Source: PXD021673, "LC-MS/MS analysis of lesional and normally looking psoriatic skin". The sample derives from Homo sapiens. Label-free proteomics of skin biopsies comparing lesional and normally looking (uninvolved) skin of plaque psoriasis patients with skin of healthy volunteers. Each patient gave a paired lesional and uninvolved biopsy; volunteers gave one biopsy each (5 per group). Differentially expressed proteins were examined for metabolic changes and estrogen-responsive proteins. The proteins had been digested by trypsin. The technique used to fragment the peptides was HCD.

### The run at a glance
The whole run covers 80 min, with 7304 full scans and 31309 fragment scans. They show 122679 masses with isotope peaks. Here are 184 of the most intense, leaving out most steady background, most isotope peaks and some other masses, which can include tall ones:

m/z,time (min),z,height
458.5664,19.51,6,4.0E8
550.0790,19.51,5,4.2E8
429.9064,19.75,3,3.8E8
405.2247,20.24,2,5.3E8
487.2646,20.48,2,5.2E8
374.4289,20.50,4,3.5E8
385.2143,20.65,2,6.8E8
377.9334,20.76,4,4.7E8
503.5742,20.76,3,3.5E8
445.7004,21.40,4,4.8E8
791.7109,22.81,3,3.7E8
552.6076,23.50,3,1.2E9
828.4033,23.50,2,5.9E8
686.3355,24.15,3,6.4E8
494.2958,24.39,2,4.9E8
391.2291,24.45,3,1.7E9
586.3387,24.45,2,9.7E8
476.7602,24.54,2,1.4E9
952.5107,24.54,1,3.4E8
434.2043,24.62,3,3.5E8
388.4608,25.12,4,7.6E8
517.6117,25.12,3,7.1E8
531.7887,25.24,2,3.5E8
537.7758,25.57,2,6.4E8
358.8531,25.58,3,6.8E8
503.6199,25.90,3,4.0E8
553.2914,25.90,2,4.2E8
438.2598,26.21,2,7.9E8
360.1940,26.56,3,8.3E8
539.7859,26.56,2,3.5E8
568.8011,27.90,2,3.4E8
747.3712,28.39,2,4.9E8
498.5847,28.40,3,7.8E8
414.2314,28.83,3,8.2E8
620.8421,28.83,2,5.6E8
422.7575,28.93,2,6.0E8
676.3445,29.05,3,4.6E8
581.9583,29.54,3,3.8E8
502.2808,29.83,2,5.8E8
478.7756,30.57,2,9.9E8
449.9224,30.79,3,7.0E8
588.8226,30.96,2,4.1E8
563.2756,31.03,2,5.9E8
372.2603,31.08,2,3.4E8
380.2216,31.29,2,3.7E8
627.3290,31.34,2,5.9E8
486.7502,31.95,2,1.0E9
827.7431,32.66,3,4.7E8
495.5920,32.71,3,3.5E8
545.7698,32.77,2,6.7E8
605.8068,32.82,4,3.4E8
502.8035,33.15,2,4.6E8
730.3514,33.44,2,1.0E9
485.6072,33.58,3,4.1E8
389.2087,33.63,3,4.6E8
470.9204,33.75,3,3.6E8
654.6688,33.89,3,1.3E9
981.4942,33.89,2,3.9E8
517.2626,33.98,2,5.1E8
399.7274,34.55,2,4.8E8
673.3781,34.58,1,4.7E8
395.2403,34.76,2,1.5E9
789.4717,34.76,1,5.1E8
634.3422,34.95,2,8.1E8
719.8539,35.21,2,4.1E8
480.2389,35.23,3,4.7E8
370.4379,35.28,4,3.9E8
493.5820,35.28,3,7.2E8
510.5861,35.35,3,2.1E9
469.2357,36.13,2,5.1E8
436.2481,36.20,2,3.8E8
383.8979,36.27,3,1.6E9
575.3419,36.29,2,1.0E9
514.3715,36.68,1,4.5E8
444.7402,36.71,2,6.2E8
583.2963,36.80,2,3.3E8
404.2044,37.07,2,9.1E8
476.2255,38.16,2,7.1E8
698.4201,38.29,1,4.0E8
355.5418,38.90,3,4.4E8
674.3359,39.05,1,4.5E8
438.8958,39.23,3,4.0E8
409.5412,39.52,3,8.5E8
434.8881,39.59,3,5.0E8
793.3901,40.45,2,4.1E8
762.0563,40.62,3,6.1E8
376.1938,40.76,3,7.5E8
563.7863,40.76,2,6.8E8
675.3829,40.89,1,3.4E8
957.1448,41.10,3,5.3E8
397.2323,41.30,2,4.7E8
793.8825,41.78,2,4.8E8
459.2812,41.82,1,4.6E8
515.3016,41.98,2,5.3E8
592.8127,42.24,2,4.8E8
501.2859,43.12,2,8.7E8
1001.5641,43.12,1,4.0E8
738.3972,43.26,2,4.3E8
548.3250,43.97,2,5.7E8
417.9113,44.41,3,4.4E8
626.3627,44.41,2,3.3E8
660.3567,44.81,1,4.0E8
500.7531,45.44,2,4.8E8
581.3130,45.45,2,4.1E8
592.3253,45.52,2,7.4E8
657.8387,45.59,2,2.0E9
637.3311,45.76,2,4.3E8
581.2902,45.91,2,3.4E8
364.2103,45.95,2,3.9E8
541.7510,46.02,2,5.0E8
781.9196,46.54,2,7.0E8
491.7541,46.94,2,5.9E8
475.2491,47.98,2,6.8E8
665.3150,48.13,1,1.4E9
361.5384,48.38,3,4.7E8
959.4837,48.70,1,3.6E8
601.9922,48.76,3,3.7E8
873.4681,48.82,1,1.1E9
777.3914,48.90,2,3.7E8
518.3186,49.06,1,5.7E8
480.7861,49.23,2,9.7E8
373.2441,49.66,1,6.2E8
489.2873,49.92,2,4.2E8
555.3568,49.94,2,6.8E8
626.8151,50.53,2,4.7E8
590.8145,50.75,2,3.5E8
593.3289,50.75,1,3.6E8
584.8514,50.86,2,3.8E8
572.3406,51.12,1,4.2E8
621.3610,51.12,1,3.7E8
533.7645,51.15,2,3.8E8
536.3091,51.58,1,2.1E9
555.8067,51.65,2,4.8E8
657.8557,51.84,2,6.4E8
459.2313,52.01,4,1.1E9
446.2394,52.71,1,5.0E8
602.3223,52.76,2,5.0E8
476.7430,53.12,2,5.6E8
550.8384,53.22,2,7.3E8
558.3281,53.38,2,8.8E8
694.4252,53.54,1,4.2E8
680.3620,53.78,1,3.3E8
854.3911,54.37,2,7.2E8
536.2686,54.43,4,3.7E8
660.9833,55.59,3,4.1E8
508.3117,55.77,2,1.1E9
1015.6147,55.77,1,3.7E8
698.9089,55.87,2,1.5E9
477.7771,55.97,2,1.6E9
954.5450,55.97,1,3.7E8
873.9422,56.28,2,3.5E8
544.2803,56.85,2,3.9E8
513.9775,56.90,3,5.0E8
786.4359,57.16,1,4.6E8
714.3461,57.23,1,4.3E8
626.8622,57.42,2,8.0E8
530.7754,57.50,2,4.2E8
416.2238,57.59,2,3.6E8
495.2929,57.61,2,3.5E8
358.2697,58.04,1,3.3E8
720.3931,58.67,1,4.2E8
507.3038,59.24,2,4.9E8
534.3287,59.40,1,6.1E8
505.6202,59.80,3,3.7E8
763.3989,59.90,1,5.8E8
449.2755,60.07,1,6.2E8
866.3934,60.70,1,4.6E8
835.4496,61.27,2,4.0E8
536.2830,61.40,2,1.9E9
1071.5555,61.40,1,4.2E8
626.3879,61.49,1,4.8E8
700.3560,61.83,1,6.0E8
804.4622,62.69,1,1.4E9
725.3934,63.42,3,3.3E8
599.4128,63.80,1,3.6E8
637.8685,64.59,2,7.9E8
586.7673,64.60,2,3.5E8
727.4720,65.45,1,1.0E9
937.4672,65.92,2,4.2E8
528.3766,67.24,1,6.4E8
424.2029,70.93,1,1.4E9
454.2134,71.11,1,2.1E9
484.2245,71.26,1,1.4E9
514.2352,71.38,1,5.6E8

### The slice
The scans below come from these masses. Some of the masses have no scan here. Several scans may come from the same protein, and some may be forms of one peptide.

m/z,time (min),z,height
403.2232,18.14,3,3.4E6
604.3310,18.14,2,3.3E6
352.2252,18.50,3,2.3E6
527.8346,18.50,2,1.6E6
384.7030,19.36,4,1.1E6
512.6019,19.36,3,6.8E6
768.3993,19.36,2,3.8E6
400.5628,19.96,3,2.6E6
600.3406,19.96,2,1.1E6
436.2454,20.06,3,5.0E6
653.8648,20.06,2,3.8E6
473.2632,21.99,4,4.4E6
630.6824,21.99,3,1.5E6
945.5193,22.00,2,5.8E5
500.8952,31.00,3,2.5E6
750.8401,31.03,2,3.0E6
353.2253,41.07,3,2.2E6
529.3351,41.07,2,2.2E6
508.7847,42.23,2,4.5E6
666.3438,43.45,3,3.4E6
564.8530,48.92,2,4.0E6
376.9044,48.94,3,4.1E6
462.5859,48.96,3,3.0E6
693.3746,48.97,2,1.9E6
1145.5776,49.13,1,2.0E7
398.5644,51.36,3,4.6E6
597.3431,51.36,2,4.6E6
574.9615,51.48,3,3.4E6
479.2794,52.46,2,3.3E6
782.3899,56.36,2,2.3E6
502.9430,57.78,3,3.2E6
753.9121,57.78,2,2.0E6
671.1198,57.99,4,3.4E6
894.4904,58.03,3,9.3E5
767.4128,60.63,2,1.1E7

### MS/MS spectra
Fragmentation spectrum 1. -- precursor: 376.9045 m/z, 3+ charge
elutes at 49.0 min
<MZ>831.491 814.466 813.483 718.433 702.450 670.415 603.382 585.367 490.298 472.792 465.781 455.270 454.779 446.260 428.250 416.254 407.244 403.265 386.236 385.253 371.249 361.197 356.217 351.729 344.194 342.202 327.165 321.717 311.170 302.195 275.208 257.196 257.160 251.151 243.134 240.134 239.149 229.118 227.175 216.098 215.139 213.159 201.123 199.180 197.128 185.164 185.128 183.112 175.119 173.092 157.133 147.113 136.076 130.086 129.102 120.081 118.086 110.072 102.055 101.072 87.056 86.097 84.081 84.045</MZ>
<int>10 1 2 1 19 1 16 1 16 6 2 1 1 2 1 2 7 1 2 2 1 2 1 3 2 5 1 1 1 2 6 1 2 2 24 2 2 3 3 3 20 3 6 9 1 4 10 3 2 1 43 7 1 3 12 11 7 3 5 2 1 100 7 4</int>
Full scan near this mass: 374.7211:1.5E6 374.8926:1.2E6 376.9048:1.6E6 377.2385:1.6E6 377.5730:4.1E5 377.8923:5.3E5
Matched peaks: 84.045 immonium E-H2O, 84.081 immonium K-NH3, 86.097 immonium L/I, 101.072 immonium Q, 102.055 immonium E, 129.102 y1-H2O, 130.086 y1-NH3, 147.113 y1, 157.133 a2, 183.112 internal LS-H2O, 185.128 b2, 185.164 internal VL-CO, 199.180 internal LL-CO, 201.123 internal LS, 213.159 internal VL, 215.139 internal LE-CO, 216.098 internal SQ, 227.175 internal LL, 229.118 internal EV, 243.134 internal LE, 257.160 internal QK, 257.196 y2-H2O, 275.208 y2, 302.195 y5^2, 342.202 internal LEV, 344.194 internal SQK, 351.729 y6^2, 356.217 internal LLE, 385.253 y3-H2O, 386.236 y3-NH3, 403.265 y3, 407.244 y7-H2O^2, 416.254 y7^2, 428.250 internal VLSQ, 472.792 y8^2, 490.298 y4, 585.367 y5-H2O, 603.382 y5, 702.450 y6, 813.483 y7-H2O, 814.466 y7-NH3, 831.491 y7
Likeliest peptide: ALLEVLSQKK 0.99
Source protein: Filamin-A (FLNA, P21333)

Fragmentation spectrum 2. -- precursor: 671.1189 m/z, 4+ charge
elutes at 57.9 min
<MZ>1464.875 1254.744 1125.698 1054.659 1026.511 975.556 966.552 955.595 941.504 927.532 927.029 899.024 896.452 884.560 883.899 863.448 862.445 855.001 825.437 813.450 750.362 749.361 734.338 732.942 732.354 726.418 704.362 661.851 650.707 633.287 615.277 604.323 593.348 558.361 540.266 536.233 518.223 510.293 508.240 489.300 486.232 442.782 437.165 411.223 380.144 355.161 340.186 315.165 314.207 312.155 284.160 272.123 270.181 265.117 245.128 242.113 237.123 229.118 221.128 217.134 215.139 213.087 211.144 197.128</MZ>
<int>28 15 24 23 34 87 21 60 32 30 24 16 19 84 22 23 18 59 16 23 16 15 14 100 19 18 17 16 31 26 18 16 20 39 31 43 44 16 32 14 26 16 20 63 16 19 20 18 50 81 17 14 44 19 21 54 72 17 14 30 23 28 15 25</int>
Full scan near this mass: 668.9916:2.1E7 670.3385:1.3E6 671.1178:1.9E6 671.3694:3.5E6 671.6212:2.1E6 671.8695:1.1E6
Matched peaks: 197.128 internal VP, 211.144 internal PL, 217.134 internal PF-CO, 237.123 a2, 242.113 internal PGS, 245.128 internal PF, 265.117 b2, 272.123 internal DGV, 340.186 internal PLE, 380.144 b3, 411.223 internal PLEA, 437.165 b4, 442.782 y8^2, 486.232 internal PGSPF, 508.240 a5, 510.293 internal PLEAV, 518.223 b5-H2O, 536.233 b5, 558.361 y5, 615.277 b6-H2O, 633.287 b6, 650.707 y19^3, 704.362 a7, 732.354 b7, 732.942 y14^2, 855.001 y16^2, 884.560 y8, 927.029 y18^2, 927.532 y18^2 isotope, 955.595 y9, 966.552 y19-H2O^2, 975.556 y19^2, 1054.659 y10, 1125.698 y11, 1254.744 y12, 1464.875 y14
Likeliest peptide: TYDGVPVPGSPFPLEAVAPTKPSKVK 0.99
Source protein: Filamin-A (FLNA, P21333)

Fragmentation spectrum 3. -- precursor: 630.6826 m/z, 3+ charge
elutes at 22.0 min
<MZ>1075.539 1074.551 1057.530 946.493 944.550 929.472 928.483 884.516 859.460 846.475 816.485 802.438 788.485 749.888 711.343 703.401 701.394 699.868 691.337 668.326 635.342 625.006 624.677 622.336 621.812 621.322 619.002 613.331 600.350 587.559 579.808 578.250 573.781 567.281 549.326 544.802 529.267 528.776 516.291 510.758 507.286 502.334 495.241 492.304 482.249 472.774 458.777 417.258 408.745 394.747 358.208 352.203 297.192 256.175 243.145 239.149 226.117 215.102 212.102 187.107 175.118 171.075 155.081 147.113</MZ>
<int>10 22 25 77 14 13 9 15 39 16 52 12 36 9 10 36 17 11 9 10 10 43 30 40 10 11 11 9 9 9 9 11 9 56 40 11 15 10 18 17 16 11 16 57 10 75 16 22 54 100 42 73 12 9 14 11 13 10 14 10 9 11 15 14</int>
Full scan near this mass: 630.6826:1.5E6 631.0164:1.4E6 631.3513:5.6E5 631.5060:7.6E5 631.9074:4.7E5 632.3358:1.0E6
Matched peaks: 147.113 y1, 155.081 internal GP, 212.102 internal PN, 239.149 b2-NH3, 243.145 y2-H2O, 256.175 b2, 352.203 b7^2, 358.208 y3, 408.745 b8^2, 472.774 b9^2, 492.304 b4, 507.286 b10-H2O^2, 516.291 b10^2, 528.776 y10-H2O^2, 529.267 y10-NH3^2, 544.802 b11^2, 549.326 b5, 600.350 y5, 624.677 parent-H2O^3, 625.006 parent-NH3^3, 699.868 y14^2, 701.394 y6, 703.401 b7, 788.485 a8, 802.438 y7, 816.485 b8, 859.460 y8, 928.483 y9-H2O, 929.472 y9-NH3, 944.550 b9, 946.493 y9, 1057.530 y10-NH3, 1074.551 y10
Likeliest peptide: VRVHGPGIQSGTTNKPNK 0.99
Source protein: Filamin-A (FLNA, P21333)

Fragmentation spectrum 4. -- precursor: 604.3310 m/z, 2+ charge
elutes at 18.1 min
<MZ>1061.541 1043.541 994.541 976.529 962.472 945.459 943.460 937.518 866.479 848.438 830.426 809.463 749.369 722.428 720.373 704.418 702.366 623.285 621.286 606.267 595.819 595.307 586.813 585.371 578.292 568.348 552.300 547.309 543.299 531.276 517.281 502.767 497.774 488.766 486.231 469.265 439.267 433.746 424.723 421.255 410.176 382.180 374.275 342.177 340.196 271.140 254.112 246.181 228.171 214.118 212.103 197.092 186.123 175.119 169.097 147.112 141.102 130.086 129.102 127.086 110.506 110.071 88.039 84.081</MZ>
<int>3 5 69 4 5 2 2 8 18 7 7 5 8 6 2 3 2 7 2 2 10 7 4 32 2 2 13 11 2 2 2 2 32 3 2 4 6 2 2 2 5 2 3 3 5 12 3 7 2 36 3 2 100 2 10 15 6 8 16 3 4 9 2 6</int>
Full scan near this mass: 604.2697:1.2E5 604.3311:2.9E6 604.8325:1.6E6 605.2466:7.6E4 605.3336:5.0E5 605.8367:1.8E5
Matched peaks: 84.081 immonium K-NH3, 110.071 immonium H, 129.102 y1-H2O, 130.086 y1-NH3, 147.112 y1, 186.123 a2, 197.092 b2-NH3, 212.103 internal PN, 214.118 b2, 228.171 y2-H2O, 246.181 y2, 254.112 b3-NH3, 271.140 b3, 340.196 internal PNK, 342.177 b4, 374.275 y3, 433.746 y8^2, 439.267 internal PNKV, 469.265 y9^2, 486.231 b6, 488.766 y10-H2O^2, 497.774 y10^2, 531.276 b11^2, 547.309 y11^2, 568.348 y5-NH3, 585.371 y5, 595.819 parent-NH3^2, 606.267 b7-NH3, 623.285 b7, 722.428 y6, 809.463 y7, 866.479 y8, 937.518 y9, 945.459 b10-NH3, 962.472 b10, 976.529 y10-H2O, 994.541 y10, 1043.541 b11-H2O, 1061.541 b11
Likeliest peptide: NVGAGSHPNKVK 0.99
Source protein: Filamin-A (FLNA, P21333)

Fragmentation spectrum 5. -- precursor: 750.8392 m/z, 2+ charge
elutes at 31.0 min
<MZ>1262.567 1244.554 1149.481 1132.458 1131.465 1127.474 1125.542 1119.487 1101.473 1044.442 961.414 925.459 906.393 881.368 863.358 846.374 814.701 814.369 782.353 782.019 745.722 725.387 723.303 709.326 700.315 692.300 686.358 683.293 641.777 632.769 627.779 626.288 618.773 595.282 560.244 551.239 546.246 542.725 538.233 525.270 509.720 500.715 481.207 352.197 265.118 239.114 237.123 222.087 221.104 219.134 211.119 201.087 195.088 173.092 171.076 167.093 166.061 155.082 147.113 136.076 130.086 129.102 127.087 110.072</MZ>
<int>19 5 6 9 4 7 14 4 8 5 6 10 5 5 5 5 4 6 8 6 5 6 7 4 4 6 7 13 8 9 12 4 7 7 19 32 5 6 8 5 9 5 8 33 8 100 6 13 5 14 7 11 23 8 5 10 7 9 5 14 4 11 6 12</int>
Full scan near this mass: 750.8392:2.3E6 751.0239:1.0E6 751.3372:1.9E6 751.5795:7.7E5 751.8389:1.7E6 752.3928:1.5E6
Matched peaks: 110.072 immonium H, 136.076 immonium Y, 211.119 a2, 219.134 y2, 221.104 b2-H2O, 237.123 internal TY-CO, 239.114 b2, 265.118 internal TY, 352.197 b3, 481.207 b8^2, 500.715 b9-H2O^2, 509.720 b9^2, 551.239 b10-H2O^2, 560.244 b10^2, 595.282 b5, 632.769 b11-H2O^2, 641.777 b11^2, 683.293 b12-H2O^2, 692.300 b12^2, 700.315 y12^2, 709.326 b6, 906.393 y8, 961.414 b8, 1101.473 b10-H2O, 1119.487 b10, 1131.465 y10-H2O, 1132.458 y10-NH3, 1149.481 y10, 1244.554 y11-H2O, 1262.567 y11
Likeliest peptide: THIQDNHDGTYTV 0.99
Source protein: Filamin-A (FLNA, P21333)

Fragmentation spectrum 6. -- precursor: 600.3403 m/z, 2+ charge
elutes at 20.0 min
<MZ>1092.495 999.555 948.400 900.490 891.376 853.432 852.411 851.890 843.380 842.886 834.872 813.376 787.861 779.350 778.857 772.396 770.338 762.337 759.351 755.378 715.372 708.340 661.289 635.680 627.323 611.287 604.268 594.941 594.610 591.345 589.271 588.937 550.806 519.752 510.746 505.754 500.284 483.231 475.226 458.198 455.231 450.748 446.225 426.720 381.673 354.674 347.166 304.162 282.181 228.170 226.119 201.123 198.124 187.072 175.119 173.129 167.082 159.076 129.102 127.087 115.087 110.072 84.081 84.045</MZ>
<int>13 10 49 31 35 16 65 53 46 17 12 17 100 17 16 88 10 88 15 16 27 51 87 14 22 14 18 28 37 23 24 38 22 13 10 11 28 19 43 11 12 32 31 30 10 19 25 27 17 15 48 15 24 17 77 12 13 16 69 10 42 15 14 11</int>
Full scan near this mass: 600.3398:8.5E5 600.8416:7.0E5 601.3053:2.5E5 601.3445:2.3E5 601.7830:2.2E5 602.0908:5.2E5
Matched peaks: 84.045 immonium E-H2O, 84.081 immonium K-NH3, 173.129 a2, 175.119 y1, 201.123 b2, 282.181 b3-H2O, 304.162 y2, 450.748 y8^2, 500.284 y9^2, 550.806 y10^2, 715.372 y6, 772.396 y7, 900.490 y8, 999.555 y9
Likeliest peptide: VTVKGPKGEER 0.99
Source protein: Filamin-A (FLNA, P21333)

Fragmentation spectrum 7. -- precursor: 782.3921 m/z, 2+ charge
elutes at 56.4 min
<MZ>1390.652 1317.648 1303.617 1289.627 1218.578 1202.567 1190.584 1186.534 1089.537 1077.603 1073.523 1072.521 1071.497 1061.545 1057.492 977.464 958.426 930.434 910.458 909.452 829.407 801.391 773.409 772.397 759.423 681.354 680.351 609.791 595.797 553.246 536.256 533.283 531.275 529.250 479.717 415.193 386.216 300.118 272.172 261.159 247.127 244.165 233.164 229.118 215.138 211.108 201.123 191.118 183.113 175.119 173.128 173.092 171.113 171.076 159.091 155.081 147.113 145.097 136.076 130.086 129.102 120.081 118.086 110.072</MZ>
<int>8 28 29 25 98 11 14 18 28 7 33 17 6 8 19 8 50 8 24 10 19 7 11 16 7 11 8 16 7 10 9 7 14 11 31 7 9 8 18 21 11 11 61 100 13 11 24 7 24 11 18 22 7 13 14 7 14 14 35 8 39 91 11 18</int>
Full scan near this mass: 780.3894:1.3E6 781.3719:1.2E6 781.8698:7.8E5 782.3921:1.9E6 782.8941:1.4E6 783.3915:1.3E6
Matched peaks: 118.086 y1, 120.081 immonium F, 136.076 immonium Y, 155.081 internal GP, 229.118 y2-H2O, 233.164 a2, 247.127 y2, 261.159 b2, 415.193 internal REE, 609.791 b10^2, 772.397 b6, 909.452 b8-NH3, 1061.545 a9, 1089.537 b9, 1190.584 a10, 1218.578 b10, 1303.617 y11, 1317.648 b11
Likeliest peptide: FLPREEGPYEVEV 0.99
Source protein: Filamin-A (FLNA, P21333)

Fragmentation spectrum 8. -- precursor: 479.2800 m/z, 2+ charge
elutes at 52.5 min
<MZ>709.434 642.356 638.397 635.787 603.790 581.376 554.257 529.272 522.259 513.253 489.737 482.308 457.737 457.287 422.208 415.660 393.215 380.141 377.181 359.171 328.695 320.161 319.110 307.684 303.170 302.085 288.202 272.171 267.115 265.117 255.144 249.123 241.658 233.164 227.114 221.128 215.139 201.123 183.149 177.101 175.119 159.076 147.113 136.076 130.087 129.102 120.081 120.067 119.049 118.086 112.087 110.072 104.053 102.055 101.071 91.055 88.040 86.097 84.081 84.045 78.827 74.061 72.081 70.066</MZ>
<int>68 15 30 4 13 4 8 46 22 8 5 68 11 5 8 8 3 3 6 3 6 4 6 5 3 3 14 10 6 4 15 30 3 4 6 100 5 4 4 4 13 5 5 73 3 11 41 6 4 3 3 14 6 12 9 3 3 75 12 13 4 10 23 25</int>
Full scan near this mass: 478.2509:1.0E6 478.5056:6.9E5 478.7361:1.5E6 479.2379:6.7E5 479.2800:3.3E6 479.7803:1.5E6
Matched peaks: 70.066 immonium P, 72.081 immonium V, 74.061 a1, 86.097 immonium L/I, 112.087 immonium R-NH3, 120.081 immonium F, 175.119 y1, 221.128 a2, 241.658 y4^2, 249.123 b2, 255.144 y2-NH3, 272.171 y2, 320.161 b3, 359.171 b4-H2O, 377.181 b4, 482.308 y4, 581.376 y5, 638.397 y6, 709.434 y7
Likeliest peptide: TFAGVPIPR 0.99
Source protein: Filamin-A (FLNA, P21333)

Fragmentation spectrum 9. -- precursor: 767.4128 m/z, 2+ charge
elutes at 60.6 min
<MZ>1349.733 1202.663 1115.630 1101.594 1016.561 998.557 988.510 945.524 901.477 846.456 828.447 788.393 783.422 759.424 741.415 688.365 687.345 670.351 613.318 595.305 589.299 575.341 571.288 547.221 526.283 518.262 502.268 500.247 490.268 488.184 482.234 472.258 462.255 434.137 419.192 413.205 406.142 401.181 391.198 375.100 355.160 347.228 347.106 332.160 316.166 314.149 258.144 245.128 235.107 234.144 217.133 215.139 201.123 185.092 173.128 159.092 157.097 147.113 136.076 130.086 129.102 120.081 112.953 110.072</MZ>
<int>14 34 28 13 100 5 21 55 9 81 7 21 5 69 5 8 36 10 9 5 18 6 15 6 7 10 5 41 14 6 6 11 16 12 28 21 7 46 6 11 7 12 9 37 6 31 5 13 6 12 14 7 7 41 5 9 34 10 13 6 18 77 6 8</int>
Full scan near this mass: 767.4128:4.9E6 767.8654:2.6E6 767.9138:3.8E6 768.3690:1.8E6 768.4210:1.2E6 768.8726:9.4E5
Matched peaks: 120.081 immonium F, 129.102 y1-H2O, 130.086 y1-NH3, 147.113 y1, 157.097 a2, 173.128 internal SL-CO, 185.092 b2, 201.123 internal SL, 217.133 internal PF-CO, 234.144 y2, 235.107 internal FS, 245.128 internal PF, 258.144 internal SVA, 314.149 b3-H2O, 332.160 b3, 347.228 y3, 391.198 a4, 401.181 b4-H2O, 413.205 internal PSLD, 419.192 b4, 462.255 y4, 490.268 a5, 500.247 b5-H2O, 502.268 internal PFSVA, 518.262 b5, 526.283 internal PSLDL, 571.288 b6-H2O, 575.341 y5, 589.299 b6, 613.318 internal PSLDLS, 670.351 b7-H2O, 688.365 b7, 741.415 y7-H2O, 759.424 y7, 828.447 y8-H2O, 846.456 y8, 945.524 y9, 998.557 y10-H2O, 1016.561 y10, 1115.630 y11, 1202.663 y12, 1349.733 y13
Likeliest peptide: SPFSVAVSPSLDLSK 0.99
Source protein: Filamin-A (FLNA, P21333)

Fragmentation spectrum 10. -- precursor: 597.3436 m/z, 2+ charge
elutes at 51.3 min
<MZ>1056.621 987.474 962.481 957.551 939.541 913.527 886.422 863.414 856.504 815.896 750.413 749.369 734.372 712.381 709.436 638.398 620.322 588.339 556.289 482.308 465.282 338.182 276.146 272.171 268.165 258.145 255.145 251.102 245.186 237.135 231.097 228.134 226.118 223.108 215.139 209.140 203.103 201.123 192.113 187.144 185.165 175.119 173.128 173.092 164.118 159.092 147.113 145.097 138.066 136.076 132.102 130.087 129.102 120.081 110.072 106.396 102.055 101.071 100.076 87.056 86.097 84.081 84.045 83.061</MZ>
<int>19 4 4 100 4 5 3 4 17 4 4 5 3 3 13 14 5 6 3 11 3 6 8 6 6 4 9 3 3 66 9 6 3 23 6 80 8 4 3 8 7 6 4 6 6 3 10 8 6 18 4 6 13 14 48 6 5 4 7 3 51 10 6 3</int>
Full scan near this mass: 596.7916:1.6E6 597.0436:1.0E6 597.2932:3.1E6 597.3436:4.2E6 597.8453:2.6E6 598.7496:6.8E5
Relative to scan 8, the neutral mass is about 236.13 Da heavier. Recurring here: scan 8's y1, y2, y4, y6 and y7. Moved by the same mass: scan 8's b3 to 556.289 (b5 here).
Matched peaks: 86.097 immonium L/I, 110.072 immonium H, 120.081 immonium F, 173.128 internal VT-CO, 175.119 y1, 201.123 internal VT, 209.140 a2, 228.134 internal AGV, 237.135 b2, 255.145 y2-NH3, 272.171 y2, 338.182 b3, 465.282 y4-NH3, 482.308 y4, 556.289 b5, 588.339 parent-H2O^2, 638.398 y6, 709.436 y7, 712.381 b7, 856.504 y8, 939.541 y9-H2O, 957.551 y9, 1056.621 y10
Likeliest peptide: HVTFAGVPIPR 0.99
Source protein: Filamin-A (FLNA, P21333)

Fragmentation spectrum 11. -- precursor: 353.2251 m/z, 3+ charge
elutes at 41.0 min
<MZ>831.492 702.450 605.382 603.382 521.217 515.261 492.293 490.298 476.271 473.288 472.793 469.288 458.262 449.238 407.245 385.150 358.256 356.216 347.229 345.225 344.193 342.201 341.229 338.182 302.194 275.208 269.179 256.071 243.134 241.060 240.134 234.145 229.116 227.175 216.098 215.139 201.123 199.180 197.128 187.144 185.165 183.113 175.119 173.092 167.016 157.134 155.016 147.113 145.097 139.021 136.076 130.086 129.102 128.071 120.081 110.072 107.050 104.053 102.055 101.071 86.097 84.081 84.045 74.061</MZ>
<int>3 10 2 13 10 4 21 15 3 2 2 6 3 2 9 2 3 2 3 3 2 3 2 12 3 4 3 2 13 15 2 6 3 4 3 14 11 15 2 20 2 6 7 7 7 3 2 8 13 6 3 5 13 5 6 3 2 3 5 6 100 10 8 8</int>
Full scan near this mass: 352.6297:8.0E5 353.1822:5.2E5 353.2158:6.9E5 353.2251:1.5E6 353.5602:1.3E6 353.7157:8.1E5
Against scan 1, this peptide measures about 71.04 Da lighter. The peaks in common include scan 1's y1, y2, y4, y5, y5^2, y6, y7 and y8^2.
Matched peaks: 74.061 y1^2, 84.045 immonium E-H2O, 84.081 immonium K-NH3, 86.097 immonium L/I, 101.071 immonium Q, 102.055 immonium E, 129.102 y1-H2O, 130.086 y1-NH3, 147.113 y1, 183.113 internal LS-H2O, 199.180 a2, 201.123 internal LS, 215.139 internal LE-CO, 216.098 internal SQ, 227.175 b2, 243.134 internal LE, 275.208 y2, 302.194 y5^2, 342.201 internal LEV, 344.193 internal SQK, 356.216 b3, 407.245 y7-H2O^2, 472.793 y8^2, 490.298 y4, 603.382 y5, 702.450 y6, 831.492 y7
Likeliest peptide: LLEVLSQKK 0.99
Source protein: Filamin-A (FLNA, P21333)

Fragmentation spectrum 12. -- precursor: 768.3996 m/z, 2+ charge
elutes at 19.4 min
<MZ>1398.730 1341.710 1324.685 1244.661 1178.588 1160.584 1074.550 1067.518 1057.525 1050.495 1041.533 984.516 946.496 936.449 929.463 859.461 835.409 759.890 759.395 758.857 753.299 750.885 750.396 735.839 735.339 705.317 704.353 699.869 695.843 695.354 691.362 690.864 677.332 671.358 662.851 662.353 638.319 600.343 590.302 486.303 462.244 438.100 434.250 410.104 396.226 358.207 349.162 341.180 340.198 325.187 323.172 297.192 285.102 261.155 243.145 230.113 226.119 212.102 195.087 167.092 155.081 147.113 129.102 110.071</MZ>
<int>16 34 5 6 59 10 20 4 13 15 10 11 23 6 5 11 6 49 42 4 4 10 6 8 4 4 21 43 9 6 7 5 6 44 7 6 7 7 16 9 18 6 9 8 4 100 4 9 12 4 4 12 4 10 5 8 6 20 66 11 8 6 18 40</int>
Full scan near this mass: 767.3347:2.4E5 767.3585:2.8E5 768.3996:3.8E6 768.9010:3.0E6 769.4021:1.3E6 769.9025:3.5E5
Against scan 3, the neutral mass is about 354.24 Da lighter. Recurring here: scan 3's y1, y3, y5, y8, y9, y10 and y14^2. Shifted by that mass: scan 3's b5 to 195.087 (b2 here), b7 to 349.162 (b4 here), b8 to 462.244 (b5 here), b9 to 590.302 (b6 here).
Matched peaks: 110.071 immonium H, 129.102 y1-H2O, 147.113 y1, 155.081 internal GP, 167.092 a2, 195.087 b2, 212.102 internal PN, 243.145 y2-H2O, 261.155 y2, 325.187 internal GPGI, 340.198 y3-H2O, 341.180 y3-NH3, 349.162 b4, 358.207 y3, 396.226 internal PGIQ, 434.250 a5, 462.244 b5, 486.303 y4, 590.302 b6, 600.343 y5, 638.319 b13^2, 662.353 y13-H2O^2, 662.851 y13-NH3^2, 671.358 y13^2, 677.332 b7, 690.864 y14-H2O^2, 691.362 y14-NH3^2, 699.869 y14^2, 759.395 parent-H2O^2, 759.890 parent-NH3^2, 835.409 b9, 859.461 y8, 929.463 y9-NH3, 936.449 b10, 946.496 y9, 1050.495 b11, 1057.525 y10-NH3, 1074.550 y10, 1160.584 b12-H2O, 1178.588 b12, 1244.661 y12, 1324.685 y13-NH3, 1341.710 y13, 1398.730 y14
Likeliest peptide: HGPGIQSGTTNKPNK 0.99
Source protein: Filamin-A (FLNA, P21333)

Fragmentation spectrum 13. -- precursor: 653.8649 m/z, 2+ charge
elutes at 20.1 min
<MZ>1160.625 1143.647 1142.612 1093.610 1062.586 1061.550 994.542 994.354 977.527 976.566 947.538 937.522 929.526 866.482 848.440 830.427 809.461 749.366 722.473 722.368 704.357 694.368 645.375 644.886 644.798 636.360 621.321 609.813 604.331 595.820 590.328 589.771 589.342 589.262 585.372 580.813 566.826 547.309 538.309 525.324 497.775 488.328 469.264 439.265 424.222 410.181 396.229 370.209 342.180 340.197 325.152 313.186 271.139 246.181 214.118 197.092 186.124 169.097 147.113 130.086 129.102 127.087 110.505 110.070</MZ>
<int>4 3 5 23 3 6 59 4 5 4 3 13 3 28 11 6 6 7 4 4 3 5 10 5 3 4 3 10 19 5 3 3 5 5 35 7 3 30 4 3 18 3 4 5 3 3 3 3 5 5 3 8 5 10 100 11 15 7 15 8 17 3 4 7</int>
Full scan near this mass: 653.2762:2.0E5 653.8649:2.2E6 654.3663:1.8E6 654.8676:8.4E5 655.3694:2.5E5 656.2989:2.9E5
Relative to scan 4, this peptide measures about 99.07 Da heavier. Recurring here: that scan's y5, y7, y8, y9, y9^2, y10, y10^2 and y11^2. Shifted by that mass, divided by the ion's charge: scan 4's b2 to 313.186 (b3 here), b3 to 370.209 (b4 here), b10 to 1061.550 (b11 here), b11 to 1160.625 (b12 here), b11^2 to 580.813 (b12^2 here).
Matched peaks: 110.070 immonium H, 129.102 y1-H2O, 130.086 y1-NH3, 147.113 y1, 186.124 a2, 197.092 b2-NH3, 214.118 b2, 246.181 y2, 271.139 internal NVG, 313.186 b3, 340.197 internal PNK, 342.180 internal NVGA, 370.209 b4, 396.229 y7-H2O^2, 424.222 b5-NH3, 439.265 internal PNKV, 469.264 y9^2, 497.775 y10^2, 538.309 y11-H2O^2, 547.309 y11^2, 580.813 b12^2, 585.372 y5, 595.820 y12-NH3^2, 604.331 y12^2, 809.461 y7, 866.482 y8, 937.522 y9, 994.542 y10, 1061.550 b11, 1093.610 y11, 1142.612 b12-H2O, 1160.625 b12
Likeliest peptide: VNVGAGSHPNKVK 0.99
Source protein: Filamin-A (FLNA, P21333)

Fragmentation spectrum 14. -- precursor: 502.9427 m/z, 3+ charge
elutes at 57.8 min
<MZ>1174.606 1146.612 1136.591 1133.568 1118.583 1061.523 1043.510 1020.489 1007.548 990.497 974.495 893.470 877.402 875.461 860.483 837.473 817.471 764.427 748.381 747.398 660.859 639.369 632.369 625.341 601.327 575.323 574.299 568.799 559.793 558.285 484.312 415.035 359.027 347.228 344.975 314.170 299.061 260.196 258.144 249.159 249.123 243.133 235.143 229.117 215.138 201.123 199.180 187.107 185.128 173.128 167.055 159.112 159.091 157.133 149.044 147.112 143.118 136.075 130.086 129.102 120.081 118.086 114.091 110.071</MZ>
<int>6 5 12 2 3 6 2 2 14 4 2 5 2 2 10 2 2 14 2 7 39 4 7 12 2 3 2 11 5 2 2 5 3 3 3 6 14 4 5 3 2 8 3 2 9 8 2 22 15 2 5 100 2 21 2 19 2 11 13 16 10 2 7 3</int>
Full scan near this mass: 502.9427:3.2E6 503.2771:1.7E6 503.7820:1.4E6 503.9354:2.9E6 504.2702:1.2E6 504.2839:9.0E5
Matched peaks: 120.081 immonium F, 129.102 y1-H2O, 130.086 y1-NH3, 147.112 y1, 157.133 internal AL-CO, 159.112 a2, 173.128 internal SI-CO, 185.128 internal AL, 187.107 b2, 201.123 internal SI, 215.138 internal LE-CO, 229.117 internal LD, 243.133 internal LE, 258.144 b3, 260.196 y2, 314.170 internal ALE, 347.228 y3, 559.793 y9-H2O^2, 568.799 y9^2, 625.341 y10^2, 632.369 y5, 660.859 y11^2, 747.398 y6, 860.483 y7, 1007.548 y8, 1118.583 y9-H2O, 1136.591 y9
Likeliest peptide: SVALEFLDRESIK 0.99
Source protein: Filamin-A (FLNA, P21333) (or a close relative)

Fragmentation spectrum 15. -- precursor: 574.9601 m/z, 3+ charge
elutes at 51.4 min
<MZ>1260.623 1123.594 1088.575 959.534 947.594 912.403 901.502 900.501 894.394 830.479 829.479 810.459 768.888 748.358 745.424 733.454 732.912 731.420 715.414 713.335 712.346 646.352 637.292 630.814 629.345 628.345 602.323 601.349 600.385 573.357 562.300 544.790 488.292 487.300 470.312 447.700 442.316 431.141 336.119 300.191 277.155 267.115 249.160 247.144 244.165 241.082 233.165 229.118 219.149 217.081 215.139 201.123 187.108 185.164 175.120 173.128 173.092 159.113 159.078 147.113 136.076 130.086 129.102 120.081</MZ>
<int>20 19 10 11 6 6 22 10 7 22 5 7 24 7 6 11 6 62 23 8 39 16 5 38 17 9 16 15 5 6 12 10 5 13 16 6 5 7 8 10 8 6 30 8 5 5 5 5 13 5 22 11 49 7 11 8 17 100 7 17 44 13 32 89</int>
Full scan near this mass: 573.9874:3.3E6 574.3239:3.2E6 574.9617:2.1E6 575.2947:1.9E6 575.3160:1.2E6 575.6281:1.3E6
Matched peaks: 120.081 immonium F, 129.102 y1-H2O, 130.086 y1-NH3, 136.076 immonium Y, 147.113 y1, 159.113 a2, 187.108 b2, 201.123 internal EV-CO, 229.118 internal EV, 277.155 y2-NH3, 300.191 b3, 336.119 internal YGD, 431.141 internal GDEE, 544.790 y9^2, 630.814 y11^2, 712.346 y12^2, 731.420 y6, 768.888 y13^2, 959.534 y8, 1088.575 y9, 1260.623 y11
Likeliest peptide: SVLYGDEEVPRSPFK 0.99
Source protein: Filamin-A (FLNA, P21333)

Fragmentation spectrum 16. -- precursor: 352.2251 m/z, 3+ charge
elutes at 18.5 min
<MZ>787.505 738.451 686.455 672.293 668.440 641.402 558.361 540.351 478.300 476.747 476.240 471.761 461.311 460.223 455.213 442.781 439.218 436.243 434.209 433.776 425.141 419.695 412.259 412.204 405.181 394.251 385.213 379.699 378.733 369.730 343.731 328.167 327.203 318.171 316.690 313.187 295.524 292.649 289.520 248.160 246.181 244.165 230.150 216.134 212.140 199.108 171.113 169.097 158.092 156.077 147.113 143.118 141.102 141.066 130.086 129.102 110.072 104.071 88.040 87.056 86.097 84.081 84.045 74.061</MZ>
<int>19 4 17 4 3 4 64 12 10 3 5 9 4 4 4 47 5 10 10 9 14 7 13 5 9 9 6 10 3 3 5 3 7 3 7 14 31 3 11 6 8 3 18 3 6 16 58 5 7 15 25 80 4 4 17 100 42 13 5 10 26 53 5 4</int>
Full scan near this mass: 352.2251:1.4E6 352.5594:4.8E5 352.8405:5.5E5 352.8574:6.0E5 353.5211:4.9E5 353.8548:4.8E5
Matched peaks: 74.061 y1^2, 84.081 immonium K-NH3, 129.102 y1-H2O, 130.086 y1-NH3, 141.102 internal AP-CO, 143.118 a2, 147.113 y1, 169.097 internal AP, 171.113 b2, 199.108 internal PT, 212.140 internal TK-H2O, 216.134 internal SK, 230.150 internal TK, 246.181 y2, 295.524 y8^3, 313.187 internal KPS, 327.203 internal PTK, 343.731 y6^2, 394.251 y7^2, 433.776 y8-H2O^2, 442.781 y8^2, 461.311 y4, 478.300 y9^2, 540.351 y5-H2O, 558.361 y5, 668.440 y6-H2O, 686.455 y6, 787.505 y7
Likeliest peptide: VAPTKPSKVK 0.99
Source protein: Filamin-A (FLNA, P21333)

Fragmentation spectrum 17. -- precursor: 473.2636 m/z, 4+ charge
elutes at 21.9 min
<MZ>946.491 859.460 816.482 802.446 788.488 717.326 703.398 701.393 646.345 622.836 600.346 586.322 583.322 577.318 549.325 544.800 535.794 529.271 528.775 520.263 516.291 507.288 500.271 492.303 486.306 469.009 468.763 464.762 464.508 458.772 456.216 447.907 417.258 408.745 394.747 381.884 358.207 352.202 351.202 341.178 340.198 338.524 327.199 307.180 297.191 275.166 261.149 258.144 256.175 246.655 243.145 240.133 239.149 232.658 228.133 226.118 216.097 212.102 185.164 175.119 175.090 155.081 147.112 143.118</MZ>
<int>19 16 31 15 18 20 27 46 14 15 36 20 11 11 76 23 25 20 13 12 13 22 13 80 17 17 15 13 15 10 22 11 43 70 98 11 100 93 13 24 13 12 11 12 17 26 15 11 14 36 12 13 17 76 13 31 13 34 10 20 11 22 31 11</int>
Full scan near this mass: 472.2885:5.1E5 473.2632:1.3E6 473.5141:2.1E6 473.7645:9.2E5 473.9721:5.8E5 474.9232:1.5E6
Same neutral mass as scan 3, in a different charge state and at about the same time. The peaks in common include scan 3's b11^2, y1, y3, y5, y6, y7, y8 and y9.
Matched peaks: 147.112 y1, 155.081 internal GP, 212.102 internal PN, 216.097 internal QS, 239.149 b2-NH3, 243.145 y2-H2O, 246.655 b4^2, 256.175 b2, 275.166 b5^2, 340.198 y3-H2O, 341.178 y3-NH3, 351.202 y6^2, 352.202 b7^2, 358.207 y3, 408.745 b8^2, 447.907 y13^3, 468.763 parent-H2O^4, 469.009 parent-NH3^4, 486.306 y4, 492.303 b4, 507.288 b10-H2O^2, 516.291 b10^2, 528.775 y10-H2O^2, 529.271 y10-NH3^2, 535.794 b11-H2O^2, 544.800 b11^2, 549.325 b5, 583.322 y5-NH3, 586.322 b12-H2O^2, 600.346 y5, 622.836 y12^2, 701.393 y6, 703.398 b7, 788.488 a8, 802.446 y7, 816.482 b8, 859.460 y8, 946.491 y9
Likeliest peptide: VRVHGPGIQSGTTNKPNK 0.99
Source protein: Filamin-A (FLNA, P21333)

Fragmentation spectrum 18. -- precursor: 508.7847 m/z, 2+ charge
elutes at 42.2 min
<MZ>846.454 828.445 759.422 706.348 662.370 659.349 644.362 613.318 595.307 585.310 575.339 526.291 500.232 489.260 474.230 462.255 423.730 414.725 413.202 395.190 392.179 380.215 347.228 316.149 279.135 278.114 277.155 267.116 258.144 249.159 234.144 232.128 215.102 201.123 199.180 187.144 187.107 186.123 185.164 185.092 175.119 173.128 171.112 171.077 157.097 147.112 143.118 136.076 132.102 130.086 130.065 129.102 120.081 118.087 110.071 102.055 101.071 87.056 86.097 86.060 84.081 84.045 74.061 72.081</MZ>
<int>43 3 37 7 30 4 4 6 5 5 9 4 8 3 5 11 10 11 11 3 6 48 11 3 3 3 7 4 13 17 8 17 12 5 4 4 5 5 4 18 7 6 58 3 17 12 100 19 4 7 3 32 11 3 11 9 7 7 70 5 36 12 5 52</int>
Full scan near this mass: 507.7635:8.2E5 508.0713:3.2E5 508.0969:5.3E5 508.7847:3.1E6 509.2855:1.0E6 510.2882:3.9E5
Relative to scan 9, this peptide measures about 517.26 Da lighter. The peaks in common include scan 9's y1, y2, y3, y4, y5, y7 and y8. Moved by the same mass: that scan's b7 to 171.112 (b2 here).
Matched peaks: 72.081 immonium V, 84.081 immonium K-NH3, 86.097 immonium L/I, 129.102 y1-H2O, 130.086 y1-NH3, 143.118 a2, 147.112 y1, 157.097 internal SP-CO, 171.112 b2, 173.128 internal SL-CO, 185.092 internal SP, 187.107 internal VS, 201.123 internal SL, 234.144 y2, 258.144 b3, 316.149 internal SLD, 347.228 y3, 380.215 y7^2, 413.202 internal PSLD, 414.725 y8-H2O^2, 423.730 y8^2, 462.255 y4, 575.339 y5, 613.318 internal PSLDLS, 644.362 y6-H2O, 662.370 y6, 759.422 y7, 828.445 y8-H2O, 846.454 y8
Likeliest peptide: AVSPSLDLSK 0.99
Source protein: Filamin-A (FLNA, P21333)

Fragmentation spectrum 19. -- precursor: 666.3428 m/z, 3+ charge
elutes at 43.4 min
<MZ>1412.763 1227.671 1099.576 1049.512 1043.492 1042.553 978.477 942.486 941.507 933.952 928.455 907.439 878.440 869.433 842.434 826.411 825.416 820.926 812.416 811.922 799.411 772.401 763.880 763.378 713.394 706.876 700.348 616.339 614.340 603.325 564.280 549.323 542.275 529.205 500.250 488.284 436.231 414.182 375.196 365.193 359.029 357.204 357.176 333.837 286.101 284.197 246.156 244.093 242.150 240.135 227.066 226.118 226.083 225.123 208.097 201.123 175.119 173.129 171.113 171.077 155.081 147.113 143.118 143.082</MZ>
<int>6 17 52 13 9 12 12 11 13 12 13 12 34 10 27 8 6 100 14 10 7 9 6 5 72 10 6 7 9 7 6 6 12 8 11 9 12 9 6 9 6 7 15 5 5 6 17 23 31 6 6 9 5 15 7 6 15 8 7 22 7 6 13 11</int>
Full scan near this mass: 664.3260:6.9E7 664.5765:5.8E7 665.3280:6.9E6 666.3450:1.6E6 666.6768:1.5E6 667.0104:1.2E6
Matched peaks: 173.129 internal TV-CO, 175.119 y1, 201.123 internal TV, 225.123 b2-NH3, 226.118 internal PQ, 242.150 b2, 244.093 internal QD, 246.156 y2, 357.176 b3, 357.204 y6^2, 375.196 y3, 414.182 internal PMGQ, 488.284 y4, 542.275 internal PMGQK, 614.340 y11^2, 616.339 y5, 706.876 y13^2, 713.394 y6, 763.880 y14-NH3^2, 772.401 y14^2, 811.922 b15^2, 812.416 y15-NH3^2, 820.926 y15^2, 825.416 y7-NH3, 842.434 y7, 869.433 y16-H2O^2, 878.440 y16^2, 933.952 y17-NH3^2, 941.507 y8, 1042.553 y9, 1099.576 y10, 1227.671 y11, 1412.763 y13
Likeliest peptide: IQDPMGQKGTVEPQLEAR 0.99
Source protein: Filamin-A (FLNA, P21333)

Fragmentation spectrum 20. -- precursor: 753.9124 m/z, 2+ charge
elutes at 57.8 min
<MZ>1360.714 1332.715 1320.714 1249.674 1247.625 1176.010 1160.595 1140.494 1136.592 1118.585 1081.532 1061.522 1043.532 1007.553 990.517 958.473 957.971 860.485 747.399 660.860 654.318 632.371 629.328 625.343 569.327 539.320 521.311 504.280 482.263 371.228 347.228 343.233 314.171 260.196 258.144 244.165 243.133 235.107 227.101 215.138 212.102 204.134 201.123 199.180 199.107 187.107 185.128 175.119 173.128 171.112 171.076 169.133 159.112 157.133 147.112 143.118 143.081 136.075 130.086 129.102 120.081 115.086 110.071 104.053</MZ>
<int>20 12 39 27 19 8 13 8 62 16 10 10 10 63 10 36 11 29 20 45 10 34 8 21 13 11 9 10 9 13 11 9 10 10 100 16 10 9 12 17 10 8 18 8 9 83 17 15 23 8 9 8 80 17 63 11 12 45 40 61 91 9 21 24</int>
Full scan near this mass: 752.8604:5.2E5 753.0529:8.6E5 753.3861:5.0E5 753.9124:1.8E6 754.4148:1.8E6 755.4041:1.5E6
The same neutral mass as scan 14, in a different charge state and at about the same time. The peaks in common include scan 14's y3, y5, y6, y7, y8, y9, y10^2 and y11^2.
Matched peaks: 120.081 immonium F, 129.102 y1-H2O, 130.086 y1-NH3, 143.118 internal VA-CO, 147.112 y1, 157.133 internal AL-CO, 159.112 a2, 171.112 internal VA, 173.128 internal SI-CO, 185.128 internal AL, 187.107 b2, 201.123 internal SI, 215.138 internal LE-CO, 243.133 internal LE, 258.144 b3, 260.196 y2, 314.171 internal ALE, 343.233 a4, 347.228 y3, 371.228 b4, 482.263 b5-H2O, 504.280 y8^2, 625.343 y10^2, 629.328 b6-H2O, 632.371 y5, 660.860 y11^2, 747.399 y6, 860.485 y7, 990.517 y8-NH3, 1007.553 y8, 1118.585 y9-H2O, 1136.592 y9, 1160.595 b10, 1247.625 b11, 1249.674 y10, 1320.714 y11, 1332.715 a12, 1360.714 b12
Likeliest peptide: SVALEFLDRESIK 0.99
Source protein: Filamin-A (FLNA, P21333) (or a close relative)

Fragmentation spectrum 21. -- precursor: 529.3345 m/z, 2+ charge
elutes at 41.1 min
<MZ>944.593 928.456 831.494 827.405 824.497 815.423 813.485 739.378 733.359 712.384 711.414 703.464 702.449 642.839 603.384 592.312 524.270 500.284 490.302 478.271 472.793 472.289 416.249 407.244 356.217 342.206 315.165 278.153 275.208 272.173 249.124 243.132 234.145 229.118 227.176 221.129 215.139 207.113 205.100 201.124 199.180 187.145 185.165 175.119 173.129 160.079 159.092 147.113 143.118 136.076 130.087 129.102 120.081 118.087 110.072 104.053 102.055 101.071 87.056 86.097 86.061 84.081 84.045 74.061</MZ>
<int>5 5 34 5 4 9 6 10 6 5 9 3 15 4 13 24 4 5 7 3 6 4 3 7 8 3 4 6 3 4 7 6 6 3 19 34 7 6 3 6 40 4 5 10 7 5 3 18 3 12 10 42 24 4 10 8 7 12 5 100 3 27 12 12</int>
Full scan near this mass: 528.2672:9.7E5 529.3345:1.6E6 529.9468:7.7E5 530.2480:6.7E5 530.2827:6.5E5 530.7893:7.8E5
The same neutral mass as scan 11, at another charge and at about the same time. Shared peaks include scan 11's b3, y1, y2, y4, y5, y6, y7 and y8^2.
Matched peaks: 84.045 immonium E-H2O, 84.081 immonium K-NH3, 86.097 immonium L/I, 101.071 immonium Q, 102.055 immonium E, 129.102 y1-H2O, 130.087 y1-NH3, 147.113 y1, 173.129 internal LS-CO, 199.180 a2, 201.124 internal LS, 215.139 internal LE-CO, 227.176 b2, 229.118 internal EV, 243.132 internal LE, 275.208 y2, 356.217 b3, 407.244 y7-H2O^2, 416.249 y7^2, 472.289 y4-H2O, 472.793 y8^2, 490.302 y4, 603.384 y5, 702.449 y6, 813.485 y7-H2O, 831.494 y7
Likeliest peptide: LLEVLSQKK 0.99
Source protein: Filamin-A (FLNA, P21333)

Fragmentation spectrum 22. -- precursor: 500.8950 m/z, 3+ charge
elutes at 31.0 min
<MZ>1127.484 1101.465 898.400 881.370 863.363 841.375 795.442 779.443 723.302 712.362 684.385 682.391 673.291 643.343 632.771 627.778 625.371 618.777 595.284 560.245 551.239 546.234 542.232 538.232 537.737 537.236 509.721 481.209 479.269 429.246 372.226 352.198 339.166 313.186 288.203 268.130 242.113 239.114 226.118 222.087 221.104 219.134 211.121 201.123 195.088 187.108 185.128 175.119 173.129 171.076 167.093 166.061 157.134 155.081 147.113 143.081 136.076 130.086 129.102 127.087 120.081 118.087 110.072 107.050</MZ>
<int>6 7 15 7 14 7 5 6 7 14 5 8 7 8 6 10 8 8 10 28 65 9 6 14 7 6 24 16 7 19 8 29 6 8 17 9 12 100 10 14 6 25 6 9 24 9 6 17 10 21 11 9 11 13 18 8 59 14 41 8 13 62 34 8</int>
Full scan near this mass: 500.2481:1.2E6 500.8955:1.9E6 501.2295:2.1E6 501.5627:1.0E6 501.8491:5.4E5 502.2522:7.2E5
The same neutral mass as scan 5, in a different charge state and at about the same time. Recurring here: that scan's b2, b3, b5, b8^2, b9^2, b10^2 and y2.
Matched peaks: 110.072 immonium H, 118.087 y1, 136.076 immonium Y, 201.123 y2-H2O, 211.121 a2, 219.134 y2, 221.104 b2-H2O, 239.114 b2, 352.198 b3, 481.209 b8^2, 509.721 b9^2, 551.239 b10-H2O^2, 560.245 b10^2, 595.284 b5, 632.771 b11-H2O^2, 1101.465 b10-H2O
Likeliest peptide: THIQDNHDGTYTV 0.99
Source protein: Filamin-A (FLNA, P21333)

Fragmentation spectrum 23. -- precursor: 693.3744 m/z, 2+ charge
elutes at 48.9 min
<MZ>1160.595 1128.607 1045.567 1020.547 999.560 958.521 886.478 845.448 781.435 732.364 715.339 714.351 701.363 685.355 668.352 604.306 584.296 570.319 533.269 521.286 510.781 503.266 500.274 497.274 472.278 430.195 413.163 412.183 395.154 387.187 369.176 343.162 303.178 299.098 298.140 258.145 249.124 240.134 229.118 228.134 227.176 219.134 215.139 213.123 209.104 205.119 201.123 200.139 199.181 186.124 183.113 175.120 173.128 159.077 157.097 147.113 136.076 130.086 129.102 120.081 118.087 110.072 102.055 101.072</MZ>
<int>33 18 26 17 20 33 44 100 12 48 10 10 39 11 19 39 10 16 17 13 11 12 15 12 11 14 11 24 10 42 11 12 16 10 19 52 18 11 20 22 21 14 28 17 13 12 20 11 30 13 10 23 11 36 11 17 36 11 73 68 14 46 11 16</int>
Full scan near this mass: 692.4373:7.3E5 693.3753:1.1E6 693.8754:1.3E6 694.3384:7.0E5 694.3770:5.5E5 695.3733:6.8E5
Matched peaks: 102.055 immonium E, 110.072 immonium H, 118.087 y1, 120.081 immonium F, 159.077 b2, 201.123 y2-H2O, 219.134 y2, 240.134 b3-H2O, 258.145 b3, 369.176 b4-H2O, 387.187 b4, 472.278 a5, 500.274 b5, 503.266 y4, 510.781 b10^2, 604.306 y5, 701.363 y6, 886.478 y8, 999.560 y9, 1020.547 b10, 1128.607 y10
Likeliest peptide: TGVELGKPTHFTV 0.99
Source protein: Filamin-A (FLNA, P21333)

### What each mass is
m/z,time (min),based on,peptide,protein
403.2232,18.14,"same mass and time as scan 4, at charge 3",NVGAGSHPNKVK,FLNA
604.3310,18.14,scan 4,NVGAGSHPNKVK,FLNA
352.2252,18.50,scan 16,VAPTKPSKVK,FLNA
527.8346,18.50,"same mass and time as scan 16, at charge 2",VAPTKPSKVK,FLNA
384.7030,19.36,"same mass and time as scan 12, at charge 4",HGPGIQSGTTNKPNK,FLNA
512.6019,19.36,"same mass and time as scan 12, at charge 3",HGPGIQSGTTNKPNK,FLNA
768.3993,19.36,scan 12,HGPGIQSGTTNKPNK,FLNA
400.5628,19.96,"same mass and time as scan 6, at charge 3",VTVKGPKGEER,FLNA
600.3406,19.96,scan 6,VTVKGPKGEER,FLNA
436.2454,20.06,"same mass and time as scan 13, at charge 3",VNVGAGSHPNKVK,FLNA
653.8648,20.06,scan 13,VNVGAGSHPNKVK,FLNA
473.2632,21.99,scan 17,VRVHGPGIQSGTTNKPNK,FLNA
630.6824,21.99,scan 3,VRVHGPGIQSGTTNKPNK,FLNA
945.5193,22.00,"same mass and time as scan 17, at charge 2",VRVHGPGIQSGTTNKPNK,FLNA
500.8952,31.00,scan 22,THIQDNHDGTYTV,FLNA
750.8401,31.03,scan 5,THIQDNHDGTYTV,FLNA
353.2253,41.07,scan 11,LLEVLSQKK,FLNA
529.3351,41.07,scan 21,LLEVLSQKK,FLNA
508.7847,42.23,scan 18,AVSPSLDLSK,FLNA
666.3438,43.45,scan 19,IQDPMGQKGTVEPQLEAR,FLNA
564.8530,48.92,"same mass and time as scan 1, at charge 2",ALLEVLSQKK,FLNA
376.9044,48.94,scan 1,ALLEVLSQKK,FLNA
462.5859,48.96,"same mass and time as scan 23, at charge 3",TGVELGKPTHFTV,FLNA
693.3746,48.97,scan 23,TGVELGKPTHFTV,FLNA
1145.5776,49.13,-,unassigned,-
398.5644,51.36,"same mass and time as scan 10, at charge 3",HVTFAGVPIPR,FLNA
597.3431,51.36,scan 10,HVTFAGVPIPR,FLNA
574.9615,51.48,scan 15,SVLYGDEEVPRSPFK,FLNA
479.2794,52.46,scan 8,TFAGVPIPR,FLNA
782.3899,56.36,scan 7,FLPREEGPYEVEV,FLNA
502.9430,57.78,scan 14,SVALEFLDRESIK,FLNA (or a close relative)
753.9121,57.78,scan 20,SVALEFLDRESIK,FLNA (or a close relative)
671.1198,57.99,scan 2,TYDGVPVPGSPFPLEAVAPTKPSKVK,FLNA
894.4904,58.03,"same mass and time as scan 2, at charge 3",TYDGVPVPGSPFPLEAVAPTKPSKVK,FLNA
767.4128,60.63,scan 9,SPFSVAVSPSLDLSK,FLNA

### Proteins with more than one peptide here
- Scans 1, 2, 3, 4, 5, 6, 7, 8, 9, 10, 11, 12, 13, 14, 15, 16, 17, 18, 19, 20, 21, 22 and 23: 19 peptides of Filamin-A (FLNA, P21333). These scans cover residues 79-88, 108-120, 420-437, 457-467, 517-527, 761-773, 885-897, 959-973, 1033-1071, 1358-1375, 1522-1536 and 1594-1606 of its 2647 residues. 1 of the peptides could also come from a close relative.